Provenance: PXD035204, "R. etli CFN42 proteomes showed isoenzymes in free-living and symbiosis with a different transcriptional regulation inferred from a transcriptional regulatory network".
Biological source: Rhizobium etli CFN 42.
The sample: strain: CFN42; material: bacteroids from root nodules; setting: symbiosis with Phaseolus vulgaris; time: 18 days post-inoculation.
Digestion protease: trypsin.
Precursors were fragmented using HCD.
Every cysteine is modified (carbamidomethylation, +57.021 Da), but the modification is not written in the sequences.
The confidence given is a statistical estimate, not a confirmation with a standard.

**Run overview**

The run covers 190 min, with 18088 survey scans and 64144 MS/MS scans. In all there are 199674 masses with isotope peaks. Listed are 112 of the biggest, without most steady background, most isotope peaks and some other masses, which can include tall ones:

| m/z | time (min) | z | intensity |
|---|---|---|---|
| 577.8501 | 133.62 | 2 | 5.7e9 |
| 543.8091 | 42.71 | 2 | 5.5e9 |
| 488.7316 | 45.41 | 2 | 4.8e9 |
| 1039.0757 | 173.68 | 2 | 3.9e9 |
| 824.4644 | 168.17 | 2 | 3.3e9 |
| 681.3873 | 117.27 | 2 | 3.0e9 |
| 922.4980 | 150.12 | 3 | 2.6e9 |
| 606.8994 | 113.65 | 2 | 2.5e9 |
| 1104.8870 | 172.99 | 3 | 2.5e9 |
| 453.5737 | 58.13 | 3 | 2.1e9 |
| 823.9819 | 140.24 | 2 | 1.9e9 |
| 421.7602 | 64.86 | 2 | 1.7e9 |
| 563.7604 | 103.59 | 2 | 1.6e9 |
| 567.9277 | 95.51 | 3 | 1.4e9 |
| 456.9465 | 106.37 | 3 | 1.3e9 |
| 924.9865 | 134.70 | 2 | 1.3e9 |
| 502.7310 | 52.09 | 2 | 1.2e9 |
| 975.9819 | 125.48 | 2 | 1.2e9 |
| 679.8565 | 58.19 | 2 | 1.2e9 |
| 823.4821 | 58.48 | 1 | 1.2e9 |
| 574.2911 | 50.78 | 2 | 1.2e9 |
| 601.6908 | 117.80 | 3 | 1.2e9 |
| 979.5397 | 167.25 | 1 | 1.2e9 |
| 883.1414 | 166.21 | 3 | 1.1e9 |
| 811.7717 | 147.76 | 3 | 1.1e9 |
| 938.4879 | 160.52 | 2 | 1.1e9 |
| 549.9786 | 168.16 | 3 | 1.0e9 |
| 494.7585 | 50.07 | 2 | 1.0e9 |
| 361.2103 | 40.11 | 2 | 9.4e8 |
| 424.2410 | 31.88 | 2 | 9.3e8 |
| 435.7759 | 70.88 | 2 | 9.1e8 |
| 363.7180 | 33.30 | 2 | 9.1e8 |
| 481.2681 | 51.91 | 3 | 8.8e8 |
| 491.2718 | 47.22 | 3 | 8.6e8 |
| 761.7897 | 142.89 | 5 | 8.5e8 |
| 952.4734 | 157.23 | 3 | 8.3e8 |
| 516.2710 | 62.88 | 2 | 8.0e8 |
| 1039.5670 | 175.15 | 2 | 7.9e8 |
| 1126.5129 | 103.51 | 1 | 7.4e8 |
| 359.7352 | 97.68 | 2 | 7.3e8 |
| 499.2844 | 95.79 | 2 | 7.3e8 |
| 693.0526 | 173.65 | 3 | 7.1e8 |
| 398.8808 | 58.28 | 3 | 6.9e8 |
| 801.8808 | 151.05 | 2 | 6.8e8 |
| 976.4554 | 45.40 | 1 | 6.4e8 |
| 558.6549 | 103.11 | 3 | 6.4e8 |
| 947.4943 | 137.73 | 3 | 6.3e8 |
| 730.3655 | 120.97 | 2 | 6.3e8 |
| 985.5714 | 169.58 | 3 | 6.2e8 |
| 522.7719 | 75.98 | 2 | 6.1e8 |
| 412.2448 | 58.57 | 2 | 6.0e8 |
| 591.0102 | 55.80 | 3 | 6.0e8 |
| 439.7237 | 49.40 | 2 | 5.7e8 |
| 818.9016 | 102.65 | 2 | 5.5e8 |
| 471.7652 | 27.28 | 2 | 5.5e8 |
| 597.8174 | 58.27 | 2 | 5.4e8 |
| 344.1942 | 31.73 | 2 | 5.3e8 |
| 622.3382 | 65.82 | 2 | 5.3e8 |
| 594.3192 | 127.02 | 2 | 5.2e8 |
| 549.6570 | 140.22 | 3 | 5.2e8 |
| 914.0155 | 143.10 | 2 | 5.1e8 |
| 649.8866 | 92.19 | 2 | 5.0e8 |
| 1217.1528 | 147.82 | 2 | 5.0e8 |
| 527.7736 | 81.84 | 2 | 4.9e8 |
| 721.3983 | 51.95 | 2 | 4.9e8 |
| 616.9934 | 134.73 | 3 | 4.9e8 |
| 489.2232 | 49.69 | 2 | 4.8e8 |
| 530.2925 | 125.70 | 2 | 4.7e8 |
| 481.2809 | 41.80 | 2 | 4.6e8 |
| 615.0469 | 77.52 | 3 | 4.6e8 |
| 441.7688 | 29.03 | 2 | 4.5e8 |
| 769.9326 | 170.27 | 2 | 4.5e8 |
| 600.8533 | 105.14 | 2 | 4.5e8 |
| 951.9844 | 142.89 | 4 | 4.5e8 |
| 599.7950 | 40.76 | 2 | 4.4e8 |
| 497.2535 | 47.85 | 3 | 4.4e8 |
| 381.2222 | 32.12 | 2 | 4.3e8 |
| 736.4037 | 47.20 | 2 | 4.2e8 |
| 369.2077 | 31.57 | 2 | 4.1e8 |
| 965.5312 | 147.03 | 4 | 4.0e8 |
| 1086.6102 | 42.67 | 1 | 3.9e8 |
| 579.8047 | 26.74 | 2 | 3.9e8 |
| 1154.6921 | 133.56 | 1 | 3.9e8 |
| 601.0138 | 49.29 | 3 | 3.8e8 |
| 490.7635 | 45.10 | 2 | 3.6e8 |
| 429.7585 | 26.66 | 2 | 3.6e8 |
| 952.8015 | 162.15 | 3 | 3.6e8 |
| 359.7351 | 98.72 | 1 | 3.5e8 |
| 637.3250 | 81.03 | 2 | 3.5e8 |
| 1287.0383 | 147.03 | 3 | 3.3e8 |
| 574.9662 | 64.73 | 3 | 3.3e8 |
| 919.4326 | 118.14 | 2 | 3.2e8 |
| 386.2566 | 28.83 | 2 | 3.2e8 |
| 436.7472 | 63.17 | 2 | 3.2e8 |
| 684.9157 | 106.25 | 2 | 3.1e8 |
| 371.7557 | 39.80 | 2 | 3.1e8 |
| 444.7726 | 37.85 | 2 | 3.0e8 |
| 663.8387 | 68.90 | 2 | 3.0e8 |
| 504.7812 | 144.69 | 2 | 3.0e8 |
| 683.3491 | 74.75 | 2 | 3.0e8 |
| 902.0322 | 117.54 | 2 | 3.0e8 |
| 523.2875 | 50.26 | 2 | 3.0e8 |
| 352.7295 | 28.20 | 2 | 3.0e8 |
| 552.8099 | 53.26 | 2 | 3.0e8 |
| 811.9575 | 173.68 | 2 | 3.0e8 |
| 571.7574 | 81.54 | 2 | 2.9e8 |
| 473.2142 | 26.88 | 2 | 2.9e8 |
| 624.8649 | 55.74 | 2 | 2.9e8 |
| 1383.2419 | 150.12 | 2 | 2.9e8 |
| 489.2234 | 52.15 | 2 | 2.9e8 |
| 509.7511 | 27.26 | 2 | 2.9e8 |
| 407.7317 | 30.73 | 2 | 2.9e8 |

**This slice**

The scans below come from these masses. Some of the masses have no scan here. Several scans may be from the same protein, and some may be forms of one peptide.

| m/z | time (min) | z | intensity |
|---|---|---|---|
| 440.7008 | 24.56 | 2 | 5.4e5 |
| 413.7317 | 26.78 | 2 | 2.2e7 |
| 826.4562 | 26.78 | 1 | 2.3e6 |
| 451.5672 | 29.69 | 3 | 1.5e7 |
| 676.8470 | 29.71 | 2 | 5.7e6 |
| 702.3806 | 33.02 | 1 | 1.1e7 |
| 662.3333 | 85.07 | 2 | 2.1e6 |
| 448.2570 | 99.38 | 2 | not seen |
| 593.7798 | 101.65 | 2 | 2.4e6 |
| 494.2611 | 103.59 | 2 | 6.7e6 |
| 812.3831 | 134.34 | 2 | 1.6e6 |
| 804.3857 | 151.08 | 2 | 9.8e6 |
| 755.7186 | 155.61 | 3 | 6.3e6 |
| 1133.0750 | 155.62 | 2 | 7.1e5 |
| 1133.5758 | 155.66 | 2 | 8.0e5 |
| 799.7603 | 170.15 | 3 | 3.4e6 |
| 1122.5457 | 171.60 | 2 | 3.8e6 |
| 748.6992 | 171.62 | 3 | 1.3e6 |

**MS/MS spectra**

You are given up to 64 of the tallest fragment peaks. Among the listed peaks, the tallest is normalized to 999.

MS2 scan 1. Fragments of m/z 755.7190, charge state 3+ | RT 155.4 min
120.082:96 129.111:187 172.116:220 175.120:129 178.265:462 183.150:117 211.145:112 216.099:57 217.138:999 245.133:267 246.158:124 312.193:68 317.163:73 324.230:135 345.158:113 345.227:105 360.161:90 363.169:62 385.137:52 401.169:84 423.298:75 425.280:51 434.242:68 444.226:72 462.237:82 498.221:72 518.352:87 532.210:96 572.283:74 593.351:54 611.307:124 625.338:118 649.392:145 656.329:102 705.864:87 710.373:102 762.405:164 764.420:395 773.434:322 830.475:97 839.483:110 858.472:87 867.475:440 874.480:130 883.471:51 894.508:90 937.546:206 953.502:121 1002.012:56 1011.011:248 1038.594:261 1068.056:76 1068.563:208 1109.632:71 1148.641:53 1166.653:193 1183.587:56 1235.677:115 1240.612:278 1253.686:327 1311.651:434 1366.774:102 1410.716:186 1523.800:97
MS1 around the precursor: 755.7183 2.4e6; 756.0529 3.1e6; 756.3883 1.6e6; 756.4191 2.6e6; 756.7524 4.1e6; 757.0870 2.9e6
Assignment: MLDGDPILVAGDGHTPWTLTR
Confidence in the match: very strong
Fragment annotation: y1 (175.120) | internal PI-CO (183.150) | internal PI (211.145) | a2 (217.138) | b2 (245.133) | internal PIL (324.230) | b3 (360.161) | internal DGDP (385.137) | internal LDGD (401.169) | internal PILV (423.298) | b5 (532.210) | y12(2+) (656.329) | y13(2+) (705.864) | y14(2+) (762.405) | y6 (773.434) | y16-H2O(2+) (858.472) | y16(2+) (867.475) | y7 (874.480) | y18(2+) (953.502) | y19-H2O(2+) (1002.012) | y19(2+) (1011.011) | y9 (1068.563) | y10 (1183.587) | y11 (1240.612) | y12 (1311.651) | y13 (1410.716) | y14 (1523.800)

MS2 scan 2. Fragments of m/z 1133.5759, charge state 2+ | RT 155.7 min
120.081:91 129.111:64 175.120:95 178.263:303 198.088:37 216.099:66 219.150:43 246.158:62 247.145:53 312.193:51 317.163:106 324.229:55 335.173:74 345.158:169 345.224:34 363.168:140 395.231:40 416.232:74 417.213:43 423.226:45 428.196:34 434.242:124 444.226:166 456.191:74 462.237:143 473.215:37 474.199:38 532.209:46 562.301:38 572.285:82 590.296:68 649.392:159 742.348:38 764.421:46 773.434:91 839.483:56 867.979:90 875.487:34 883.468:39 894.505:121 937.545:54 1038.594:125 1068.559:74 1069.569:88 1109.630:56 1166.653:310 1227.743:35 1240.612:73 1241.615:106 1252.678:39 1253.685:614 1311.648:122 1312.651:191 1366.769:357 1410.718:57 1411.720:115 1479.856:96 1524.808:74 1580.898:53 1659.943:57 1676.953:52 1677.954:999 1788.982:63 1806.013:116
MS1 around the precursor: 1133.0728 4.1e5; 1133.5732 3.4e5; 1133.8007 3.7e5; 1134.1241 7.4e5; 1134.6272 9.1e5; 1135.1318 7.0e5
Assignment: MLDGDPILVAGDGHTPWTLTR selected as M+1
Confidence in the match: strong
Fragment annotation: y1 (175.120) | b5 (532.209) | b7 (742.348) | y6 (773.434) | y9 (1068.559) | y9 M+1 (1069.569) | y11 (1240.612) | y11 M+1 (1241.615) | y12 (1311.648) | y12 M+1 (1312.651) | y13 (1410.718) | y13 M+1 (1411.720)

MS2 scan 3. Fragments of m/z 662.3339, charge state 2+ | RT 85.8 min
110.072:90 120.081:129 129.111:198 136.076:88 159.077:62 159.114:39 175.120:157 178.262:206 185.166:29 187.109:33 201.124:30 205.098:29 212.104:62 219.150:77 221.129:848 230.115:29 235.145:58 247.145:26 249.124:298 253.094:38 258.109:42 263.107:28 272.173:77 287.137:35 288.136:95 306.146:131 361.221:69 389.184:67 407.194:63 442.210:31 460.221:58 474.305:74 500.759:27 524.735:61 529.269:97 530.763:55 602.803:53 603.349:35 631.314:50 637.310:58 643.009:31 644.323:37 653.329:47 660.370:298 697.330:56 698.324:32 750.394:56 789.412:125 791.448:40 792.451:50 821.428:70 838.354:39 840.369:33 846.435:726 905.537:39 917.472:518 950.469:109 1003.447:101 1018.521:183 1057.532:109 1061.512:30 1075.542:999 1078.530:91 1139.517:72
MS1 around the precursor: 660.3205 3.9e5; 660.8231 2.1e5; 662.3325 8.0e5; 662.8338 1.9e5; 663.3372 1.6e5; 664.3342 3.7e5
Assignment: TFGTAGEGELSVR
Confidence in the match: very strong
Fragment annotation: Imm-F (120.081) | internal GT (159.077) | internal SV-CO (159.114) | y1 (175.120) | internal SV (187.109) | internal LS (201.124) | internal FG (205.098) | internal GTA-H2O (212.104) | a2 (221.129) | internal GTA (230.115) | b2 (249.124) | internal AGE (258.109) | internal GTAG (287.137) | b3-H2O (288.136) | b3 (306.146) | y3 (361.221) | b4-H2O (389.184) | b4 (407.194) | b5-H2O (460.221) | y4 (474.305) | y10-H2O(2+) (500.759) | y11-H2O(2+) (529.269) | y12-H2O(2+) (602.803) | y5 (603.349) | p-H2O(2+) (653.329) | y6 (660.370) | y7 (789.412) | y8 (846.435) | y9 (917.472) | y10 (1018.521) | y11-H2O (1057.532) | y11 (1075.542)

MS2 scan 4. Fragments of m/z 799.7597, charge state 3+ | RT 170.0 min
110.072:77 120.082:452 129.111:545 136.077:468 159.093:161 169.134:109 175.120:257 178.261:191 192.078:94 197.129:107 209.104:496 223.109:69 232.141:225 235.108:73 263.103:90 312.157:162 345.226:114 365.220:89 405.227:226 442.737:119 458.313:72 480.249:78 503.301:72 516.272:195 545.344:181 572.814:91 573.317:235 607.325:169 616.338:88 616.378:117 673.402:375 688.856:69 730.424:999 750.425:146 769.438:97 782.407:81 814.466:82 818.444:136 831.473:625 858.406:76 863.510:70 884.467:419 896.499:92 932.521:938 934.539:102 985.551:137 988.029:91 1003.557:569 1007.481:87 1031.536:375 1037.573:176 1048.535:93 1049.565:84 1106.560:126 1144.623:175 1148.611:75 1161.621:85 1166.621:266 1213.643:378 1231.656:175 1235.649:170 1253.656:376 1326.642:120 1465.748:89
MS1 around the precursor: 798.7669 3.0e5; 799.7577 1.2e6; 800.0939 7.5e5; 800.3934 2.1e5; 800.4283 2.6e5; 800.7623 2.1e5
Assignment: AHPVPAPVDFLSYATTGGASLLGR
Confidence in the match: very strong
Fragment annotation: Imm-H (110.072) | Imm-F (120.082) | Imm-Y (136.077) | internal PV-CO (169.134) | y1 (175.120) | internal PV (197.129) | b2 (209.104) | y2 (232.141) | internal YA (235.108) | internal DF (263.103) | internal PVD (312.157) | y3 (345.226) | internal PVPA (365.220) | b4 (405.227) | b9(2+) (442.737) | y4 (458.313) | internal PAPVD (480.249) | b10(2+) (516.272) | y5 (545.344) | b11(2+) (572.814) | b6 (573.317) | b12-H2O(2+) (607.325) | y6 (616.378) | y7 (673.402) | b13-H2O(2+) (688.856) | y8 (730.424) | b8 (769.438) | y9 (831.473) | b9 (884.467) | y10 (932.521) | y11-H2O (985.551) | y20-H2O(2+) (988.029) | y11 (1003.557) | b10 (1031.536) | b11 (1144.623) | y12-H2O (1148.611) | y12 (1166.621) | b12-H2O (1213.643) | b12 (1231.656) | y13-H2O (1235.649) | y13 (1253.656) | b14 (1465.748)

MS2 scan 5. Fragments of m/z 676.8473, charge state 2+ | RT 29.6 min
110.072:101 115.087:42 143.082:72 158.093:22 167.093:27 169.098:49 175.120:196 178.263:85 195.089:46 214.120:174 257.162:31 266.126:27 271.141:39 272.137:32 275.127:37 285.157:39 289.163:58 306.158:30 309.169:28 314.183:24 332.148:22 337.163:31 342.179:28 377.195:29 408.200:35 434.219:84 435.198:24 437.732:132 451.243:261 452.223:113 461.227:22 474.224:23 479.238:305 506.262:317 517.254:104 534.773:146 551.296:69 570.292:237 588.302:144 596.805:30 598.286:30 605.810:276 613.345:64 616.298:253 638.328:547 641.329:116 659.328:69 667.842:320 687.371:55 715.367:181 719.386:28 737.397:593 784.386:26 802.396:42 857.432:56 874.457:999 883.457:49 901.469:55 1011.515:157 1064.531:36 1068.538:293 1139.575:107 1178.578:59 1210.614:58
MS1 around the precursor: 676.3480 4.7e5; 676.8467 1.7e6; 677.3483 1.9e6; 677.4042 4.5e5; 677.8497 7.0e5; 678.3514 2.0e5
Assignment: AAAAGHHVSVYNR
Confidence in the match: very strong
Fragment annotation: Imm-H (110.072) | a2 (115.087) | b2 (143.082) | y1-NH3 (158.093) | internal GH-CO (167.093) | y1 (175.120) | internal GH (195.089) | b3 (214.120) | a4 (257.162) | internal AGH (266.126) | internal AAAG (271.141) | y2-NH3 (272.137) | internal HH (275.127) | b4 (285.157) | y2 (289.163) | a5 (314.183) | internal GHH (332.148) | internal AAGH (337.163) | b5 (342.179) | y3-H2O (434.219) | y3-NH3 (435.198) | y7(2+) (437.732) | a6 (451.243) | y3 (452.223) | b6-H2O (461.227) | b6 (479.238) | y8(2+) (506.262) | y9(2+) (534.773) | y4 (551.296) | y10(2+) (570.292) | a7 (588.302) | y11-H2O(2+) (596.805) | b7-H2O (598.286) | y11(2+) (605.810) | b7 (616.298) | y5 (638.328) | y12(2+) (641.329) | p-H2O(2+) (667.842) | a8 (687.371) | b8 (715.367) | y6-H2O (719.386) | y6 (737.397) | b9-H2O (784.386) | b9 (802.396) | y7-NH3 (857.432) | y7 (874.457) | b10-H2O (883.457) | b10 (901.469) | y8 (1011.515) | b11 (1064.531) | y9 (1068.538) | y10 (1139.575) | b12 (1178.578) | y11 (1210.614)

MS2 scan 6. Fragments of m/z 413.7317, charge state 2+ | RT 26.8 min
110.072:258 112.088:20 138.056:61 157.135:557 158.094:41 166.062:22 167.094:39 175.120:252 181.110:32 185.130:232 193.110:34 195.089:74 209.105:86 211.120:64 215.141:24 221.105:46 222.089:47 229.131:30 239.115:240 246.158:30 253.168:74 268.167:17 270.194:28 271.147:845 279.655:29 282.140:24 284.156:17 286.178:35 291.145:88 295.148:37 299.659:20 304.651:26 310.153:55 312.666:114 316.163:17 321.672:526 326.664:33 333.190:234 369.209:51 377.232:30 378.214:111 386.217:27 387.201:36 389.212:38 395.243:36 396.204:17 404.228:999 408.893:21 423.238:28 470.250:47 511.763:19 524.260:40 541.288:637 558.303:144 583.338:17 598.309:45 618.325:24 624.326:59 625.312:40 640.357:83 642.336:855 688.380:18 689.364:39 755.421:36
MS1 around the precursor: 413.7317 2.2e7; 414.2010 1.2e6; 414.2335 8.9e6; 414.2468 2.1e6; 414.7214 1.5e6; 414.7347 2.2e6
Assignment: ALTHASAR
Confidence in the match: very strong
Fragment annotation: Imm-H (110.072) | Imm-R-NH3 (112.088) | a2 (157.135) | y1-NH3 (158.094) | y1 (175.120) | internal HA-CO (181.110) | b2 (185.130) | internal HA (209.105) | internal TH-CO (211.120) | internal LT (215.141) | internal TH-H2O (221.105) | y2-NH3 (229.131) | internal TH (239.115) | y2 (246.158) | b3-H2O (268.167) | y5(2+) (271.147) | b3 (286.178) | internal THA (310.153) | y6-H2O(2+) (312.666) | y3-NH3 (316.163) | y6(2+) (321.672) | y3 (333.190) | y7-H2O(2+) (369.209) | y7(2+) (378.214) | y4-H2O (386.217) | y4-NH3 (387.201) | a4 (395.243) | y4 (404.228) | b4 (423.238) | y5-NH3 (524.260) | y5 (541.288) | y6-H2O (624.326) | y6-NH3 (625.312) | y6 (642.336) | y7 (755.421)

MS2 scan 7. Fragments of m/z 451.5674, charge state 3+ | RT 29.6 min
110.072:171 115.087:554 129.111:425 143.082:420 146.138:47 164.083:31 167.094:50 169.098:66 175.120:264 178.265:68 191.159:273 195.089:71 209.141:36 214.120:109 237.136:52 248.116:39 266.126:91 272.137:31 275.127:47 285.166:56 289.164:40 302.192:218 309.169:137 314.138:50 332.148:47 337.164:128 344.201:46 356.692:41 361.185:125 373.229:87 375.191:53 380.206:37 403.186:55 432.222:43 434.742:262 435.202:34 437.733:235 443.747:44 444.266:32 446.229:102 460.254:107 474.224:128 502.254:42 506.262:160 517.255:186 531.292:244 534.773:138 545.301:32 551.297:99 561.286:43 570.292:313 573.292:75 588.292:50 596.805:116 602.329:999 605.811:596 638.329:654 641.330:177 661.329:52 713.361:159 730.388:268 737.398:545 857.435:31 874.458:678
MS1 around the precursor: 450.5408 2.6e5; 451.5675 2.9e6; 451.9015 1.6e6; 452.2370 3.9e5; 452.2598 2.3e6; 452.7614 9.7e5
The same neutral mass as scan 5, in a different charge state and at about the same time. The peaks in common include that scan's y6, y7, y7(2+), y8(2+), y9(2+), y10(2+), y11(2+) and y12(2+).
Assignment: AAAAGHHVSVYNR
Confidence in the match: very strong
Fragment annotation: Imm-H (110.072) | a2 (115.087) | b2 (143.082) | internal GH-CO (167.094) | y1 (175.120) | internal GH (195.089) | internal HV-CO (209.141) | b3 (214.120) | internal HV (237.136) | internal AGH (266.126) | y2-NH3 (272.137) | internal HH (275.127) | y2 (289.164) | internal GHH (332.148) | internal AAGH (337.164) | internal AGHH (403.186) | y3-NH3 (435.202) | y7(2+) (437.733) | y8(2+) (506.262) | y9(2+) (534.773) | y4 (551.297) | y10-H2O(2+) (561.286) | y10(2+) (570.292) | y11-H2O(2+) (596.805) | y11(2+) (605.811) | y5 (638.329) | y12(2+) (641.330) | y6 (737.398) | y7-NH3 (857.435) | y7 (874.458)

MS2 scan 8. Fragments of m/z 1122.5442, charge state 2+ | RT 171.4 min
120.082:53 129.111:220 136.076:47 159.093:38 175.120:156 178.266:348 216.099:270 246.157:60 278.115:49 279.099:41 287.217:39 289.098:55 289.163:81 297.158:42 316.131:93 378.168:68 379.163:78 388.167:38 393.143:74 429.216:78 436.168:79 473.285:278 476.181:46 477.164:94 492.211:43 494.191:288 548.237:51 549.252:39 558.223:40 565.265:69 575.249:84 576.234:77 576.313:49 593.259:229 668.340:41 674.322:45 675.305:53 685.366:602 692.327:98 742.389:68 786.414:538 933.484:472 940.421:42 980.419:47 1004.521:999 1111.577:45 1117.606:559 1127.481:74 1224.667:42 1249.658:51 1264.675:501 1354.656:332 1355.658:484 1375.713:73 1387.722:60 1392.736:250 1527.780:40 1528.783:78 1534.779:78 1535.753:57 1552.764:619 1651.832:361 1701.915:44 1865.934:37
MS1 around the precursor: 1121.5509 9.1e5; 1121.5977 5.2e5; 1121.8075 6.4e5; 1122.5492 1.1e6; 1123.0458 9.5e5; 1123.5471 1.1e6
Assignment: TNYDVVCQFIAFTPDQVAR
Confidence in the match: very strong
Fragment annotation: Imm-F (120.082) | Imm-Y (136.076) | y1 (175.120) | b2 (216.099) | y2 (246.157) | internal NY (278.115) | internal YD (279.099) | internal CQ (289.098) | internal YDV (378.168) | b3 (379.163) | internal VCQ (388.167) | internal NYD (393.143) | internal CQF (436.168) | y4 (473.285) | b4-H2O (476.181) | b4-NH3 (477.164) | internal NYDV (492.211) | b4 (494.191) | internal CQFI (549.252) | a5 (565.265) | b5-H2O (575.249) | b5-NH3 (576.234) | b5 (593.259) | y6-NH3 (668.340) | b6-H2O (674.322) | b6-NH3 (675.305) | y6 (685.366) | b6 (692.327) | y7 (786.414) | y8 (933.484) | b8 (980.419) | y9 (1004.521) | y10 (1117.606) | b9 (1127.481) | y11 (1264.675) | y12-NH3 (1375.713) | y12 (1392.736) | y13 (1552.764) | y14 (1651.832) | y16 (1865.934)

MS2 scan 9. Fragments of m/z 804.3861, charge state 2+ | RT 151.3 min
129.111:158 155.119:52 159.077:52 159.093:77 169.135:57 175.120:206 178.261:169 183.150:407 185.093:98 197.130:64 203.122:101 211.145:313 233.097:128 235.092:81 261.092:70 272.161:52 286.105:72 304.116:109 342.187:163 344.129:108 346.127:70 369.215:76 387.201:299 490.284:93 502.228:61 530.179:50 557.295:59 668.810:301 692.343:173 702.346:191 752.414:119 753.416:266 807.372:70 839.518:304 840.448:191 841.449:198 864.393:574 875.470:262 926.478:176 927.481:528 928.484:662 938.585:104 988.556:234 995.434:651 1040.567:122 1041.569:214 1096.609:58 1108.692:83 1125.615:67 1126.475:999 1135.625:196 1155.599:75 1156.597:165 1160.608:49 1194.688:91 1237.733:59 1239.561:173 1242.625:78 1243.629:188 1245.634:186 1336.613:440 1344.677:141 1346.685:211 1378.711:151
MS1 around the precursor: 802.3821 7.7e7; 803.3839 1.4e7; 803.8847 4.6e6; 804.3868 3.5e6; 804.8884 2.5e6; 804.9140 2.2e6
Assignment: TGLPIMMGDSDIMAR
Confidence in the match: very strong
Fragment annotation: b2 (159.077) | y1 (175.120) | b3 (272.161) | internal PIM (342.187) | b4 (369.215) | y4 (490.284) | y12(2+) (668.810) | y6 (692.343) | y7 (807.372) | y8 (864.393) | y9 (995.434) | y10 (1126.475) | y11 (1239.561) | y12 (1336.613)

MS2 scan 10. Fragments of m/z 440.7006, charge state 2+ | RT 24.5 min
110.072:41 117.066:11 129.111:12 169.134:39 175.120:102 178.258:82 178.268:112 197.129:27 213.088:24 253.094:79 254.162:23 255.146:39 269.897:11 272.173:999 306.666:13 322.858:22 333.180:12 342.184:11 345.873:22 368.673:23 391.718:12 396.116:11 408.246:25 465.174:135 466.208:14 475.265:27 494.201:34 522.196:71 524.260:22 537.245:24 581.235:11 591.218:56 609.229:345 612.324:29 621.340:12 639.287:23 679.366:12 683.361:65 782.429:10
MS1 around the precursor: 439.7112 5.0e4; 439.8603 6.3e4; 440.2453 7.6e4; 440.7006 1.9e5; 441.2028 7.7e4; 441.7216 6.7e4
Assignment: SGPDHDPR
Confidence in the match: very strong
Fragment annotation: Imm-H (110.072) | a2 (117.066) | y1 (175.120) | internal PD (213.088) | internal DH (253.094) | y2-H2O (254.162) | y2-NH3 (255.146) | y2 (272.173) | y6(2+) (368.673) | internal PDHD (465.174) | a5 (466.208) | b5 (494.201) | y4 (524.260) | a6 (581.235) | b6-H2O (591.218) | b6 (609.229) | y5 (639.287)

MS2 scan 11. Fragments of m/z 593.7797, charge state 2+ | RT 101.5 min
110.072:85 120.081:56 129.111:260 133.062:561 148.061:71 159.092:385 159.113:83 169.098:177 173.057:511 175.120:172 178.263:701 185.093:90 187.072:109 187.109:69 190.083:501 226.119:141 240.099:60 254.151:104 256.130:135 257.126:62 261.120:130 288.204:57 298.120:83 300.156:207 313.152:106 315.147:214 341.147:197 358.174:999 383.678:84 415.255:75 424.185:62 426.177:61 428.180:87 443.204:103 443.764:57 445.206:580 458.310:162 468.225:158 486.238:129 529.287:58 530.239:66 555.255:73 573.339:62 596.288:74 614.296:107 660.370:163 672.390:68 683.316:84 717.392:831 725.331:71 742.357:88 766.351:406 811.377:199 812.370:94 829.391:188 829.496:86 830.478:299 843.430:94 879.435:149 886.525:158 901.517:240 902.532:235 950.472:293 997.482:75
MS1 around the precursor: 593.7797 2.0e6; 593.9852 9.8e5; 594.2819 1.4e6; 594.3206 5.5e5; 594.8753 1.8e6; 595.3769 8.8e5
Assignment: EGIWQQSPAGN
Confidence in the match: very strong
Fragment annotation: y1 (133.062) | Imm-W (159.092) | internal PA (169.098) | y2-NH3 (173.057) | internal SP (185.093) | b2 (187.072) | y2 (190.083) | internal PAG (226.119) | internal SPA (256.130) | internal QQ (257.126) | y3 (261.120) | b3 (300.156) | internal QSP (313.152) | internal WQ (315.147) | y4-NH3 (341.147) | y4 (358.174) | y5-NH3 (428.180) | internal WQQ (443.204) | y5 (445.206) | b4-H2O (468.225) | b4 (486.238) | internal WQQS (530.239) | y6-H2O (555.255) | b5-H2O (596.288) | b5 (614.296) | y7-H2O (683.316) | b6-NH3 (725.331) | b6 (742.357) | b7-H2O (811.377) | b7 (829.391) | b9 (997.482)
Likely co-fragmented peptide: LHAAGNSDLAIGSDGLIR [z=3] - y1 (175.120) | y2 (288.204) | y4 (458.310) | y5 (573.339) | y6 (660.370) | y7 (717.392) | b8 (766.351) | y8 (830.478) | b9 (879.435) | y9 (901.517) | b10 (950.472)

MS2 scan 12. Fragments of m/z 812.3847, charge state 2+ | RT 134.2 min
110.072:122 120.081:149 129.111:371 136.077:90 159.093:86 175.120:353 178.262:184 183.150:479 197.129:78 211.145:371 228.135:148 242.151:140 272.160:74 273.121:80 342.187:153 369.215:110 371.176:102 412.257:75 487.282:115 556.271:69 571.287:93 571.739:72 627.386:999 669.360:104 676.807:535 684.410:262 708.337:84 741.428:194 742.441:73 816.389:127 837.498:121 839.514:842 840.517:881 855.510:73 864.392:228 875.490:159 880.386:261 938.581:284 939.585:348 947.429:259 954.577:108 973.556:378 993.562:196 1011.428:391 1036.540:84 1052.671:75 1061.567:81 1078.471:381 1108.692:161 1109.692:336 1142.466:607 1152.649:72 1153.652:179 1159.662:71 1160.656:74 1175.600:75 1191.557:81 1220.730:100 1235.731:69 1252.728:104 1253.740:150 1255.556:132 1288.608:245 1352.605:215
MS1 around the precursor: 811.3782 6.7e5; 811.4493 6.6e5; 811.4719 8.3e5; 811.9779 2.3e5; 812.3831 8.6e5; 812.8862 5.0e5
Compared with scan 9, the neutral mass is about 16.00 Da heavier. Recurring here: scan 9's b3, b4 and y1. Shifted by that mass: scan 9's y6 to 708.337, y8 to 880.386, y9 to 1011.428, y10 to 1142.466, y11 to 1255.556.
Assignment: TGLPIMMGDSDIM(+15.99)AR
Confidence in the match: strong
Fragment annotation: y1 (175.120) | b3 (272.160) | internal PIM (342.187) | b4 (369.215) | y10(2+) (571.739) | y12(2+) (676.807) | y6 (708.337) | y8-CH4SO (816.389) | y8 (880.386) | y9-CH4SO (947.429) | y9 (1011.428) | y10-CH4SO (1078.471) | y10 (1142.466) | y11-CH4SO (1191.557) | y11 (1255.556) | y12-CH4SO (1288.608) | y12 (1352.605)

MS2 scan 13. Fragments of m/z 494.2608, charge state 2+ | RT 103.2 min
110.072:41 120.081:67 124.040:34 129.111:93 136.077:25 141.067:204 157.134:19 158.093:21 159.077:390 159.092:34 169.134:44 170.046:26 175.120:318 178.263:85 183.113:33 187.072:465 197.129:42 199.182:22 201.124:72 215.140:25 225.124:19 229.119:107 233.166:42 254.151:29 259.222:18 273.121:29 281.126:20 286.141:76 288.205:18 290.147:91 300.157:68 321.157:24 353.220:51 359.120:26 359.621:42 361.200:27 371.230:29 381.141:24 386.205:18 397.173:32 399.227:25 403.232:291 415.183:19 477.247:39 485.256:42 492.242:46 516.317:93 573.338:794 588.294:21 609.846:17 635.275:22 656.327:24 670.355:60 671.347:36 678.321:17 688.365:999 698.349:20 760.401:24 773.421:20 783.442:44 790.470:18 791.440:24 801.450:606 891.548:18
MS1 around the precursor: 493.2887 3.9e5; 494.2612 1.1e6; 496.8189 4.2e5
Assignment: GELDGLIDR
Confidence in the match: very strong
Fragment annotation: y1-NH3 (158.093) | a2 (159.077) | y1 (175.120) | b2 (187.072) | internal LD-CO (201.124) | internal LD (229.119) | y2-NH3 (273.121) | internal LDG (286.141) | y2 (290.147) | b3 (300.157) | y3-NH3 (386.205) | b4-H2O (397.173) | internal LDGL (399.227) | y3 (403.232) | b4 (415.183) | p-H2O(2+) (485.256) | y4 (516.317) | y5 (573.338) | y6-H2O (670.355) | y6 (688.365) | y7-H2O (783.442) | y7 (801.450)

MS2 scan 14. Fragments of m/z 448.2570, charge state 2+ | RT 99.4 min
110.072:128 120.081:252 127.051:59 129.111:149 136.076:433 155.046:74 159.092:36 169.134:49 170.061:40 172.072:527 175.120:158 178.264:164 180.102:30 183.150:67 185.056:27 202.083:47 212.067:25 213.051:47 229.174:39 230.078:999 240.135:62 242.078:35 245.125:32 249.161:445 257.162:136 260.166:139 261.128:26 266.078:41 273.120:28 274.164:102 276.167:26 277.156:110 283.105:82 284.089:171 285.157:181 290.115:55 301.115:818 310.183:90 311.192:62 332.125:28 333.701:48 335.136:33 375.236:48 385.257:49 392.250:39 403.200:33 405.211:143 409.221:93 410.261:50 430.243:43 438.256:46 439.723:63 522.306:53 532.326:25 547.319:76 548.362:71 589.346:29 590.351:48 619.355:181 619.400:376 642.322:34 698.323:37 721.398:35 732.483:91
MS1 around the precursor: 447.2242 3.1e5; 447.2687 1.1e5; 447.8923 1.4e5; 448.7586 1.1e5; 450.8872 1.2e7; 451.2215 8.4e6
Assignment: IYPIFSR
Confidence in the match: very weak
Fragment annotation: Imm-F (120.081) | Imm-Y (136.076) | y1 (175.120) | y2-NH3 (245.125) | a2 (249.161) | b2 (277.156) | y5(2+) (310.183) | y3 (409.221) | y4 (522.306) | y5 (619.355) | b6 (721.398)

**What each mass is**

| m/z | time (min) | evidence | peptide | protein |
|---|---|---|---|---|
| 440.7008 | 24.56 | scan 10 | SGPDHDPR | rnc |
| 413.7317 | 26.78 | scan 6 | ALTHASAR | rnc |
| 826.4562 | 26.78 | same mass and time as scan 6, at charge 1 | ALTHASAR | rnc |
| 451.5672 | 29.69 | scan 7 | AAAAGHHVSVYNR | mRNA-binding protein (Q2K6R6) |
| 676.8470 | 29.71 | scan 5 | AAAAGHHVSVYNR | mRNA-binding protein (Q2K6R6) |
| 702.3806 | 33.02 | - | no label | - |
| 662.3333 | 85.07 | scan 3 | TFGTAGEGELSVR | rnc |
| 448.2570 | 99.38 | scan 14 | IYPIFSR (only a guess) | Probable hydrolase protein (Q2K1D6), if the peptide is right |
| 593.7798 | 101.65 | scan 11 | EGIWQQSPAGN | rnc |
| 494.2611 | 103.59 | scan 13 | GELDGLIDR | mRNA-binding protein (Q2K6R6) |
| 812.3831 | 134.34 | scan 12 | TGLPIMMGDSDIM(+15.99)AR | mRNA-binding protein (Q2K6R6) |
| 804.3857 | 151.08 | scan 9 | TGLPIMMGDSDIMAR | mRNA-binding protein (Q2K6R6) |
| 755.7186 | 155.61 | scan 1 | MLDGDPILVAGDGHTPWTLTR | mRNA-binding protein (Q2K6R6) |
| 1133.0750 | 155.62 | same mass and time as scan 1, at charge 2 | MLDGDPILVAGDGHTPWTLTR | mRNA-binding protein (Q2K6R6) |
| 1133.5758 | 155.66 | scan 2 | MLDGDPILVAGDGHTPWTLTR selected as M+1 | mRNA-binding protein (Q2K6R6) |
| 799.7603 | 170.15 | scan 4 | AHPVPAPVDFLSYATTGGASLLGR | Probable hydrolase protein (Q2K1D6) |
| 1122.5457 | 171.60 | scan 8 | TNYDVVCQFIAFTPDQVAR | mRNA-binding protein (Q2K6R6) |
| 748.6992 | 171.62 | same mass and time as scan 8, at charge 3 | TNYDVVCQFIAFTPDQVAR | mRNA-binding protein (Q2K6R6) |

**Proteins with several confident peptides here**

- Scans 1, 2, 5, 7, 8, 9, 12 and 13: 5 peptides of mRNA-binding protein (RHE_CH02699, Q2K6R6). These scans cover residues 22-34, 63-81, 154-168, 170-190 and 309-317 of its 326 residues.
- Scans 3, 6, 10 and 11: 4 peptides of Ribonuclease 3 (rnc, Q2KAE3). These scans cover residues 32-39, 68-80, 187-194 and 229-239 of its 239 residues.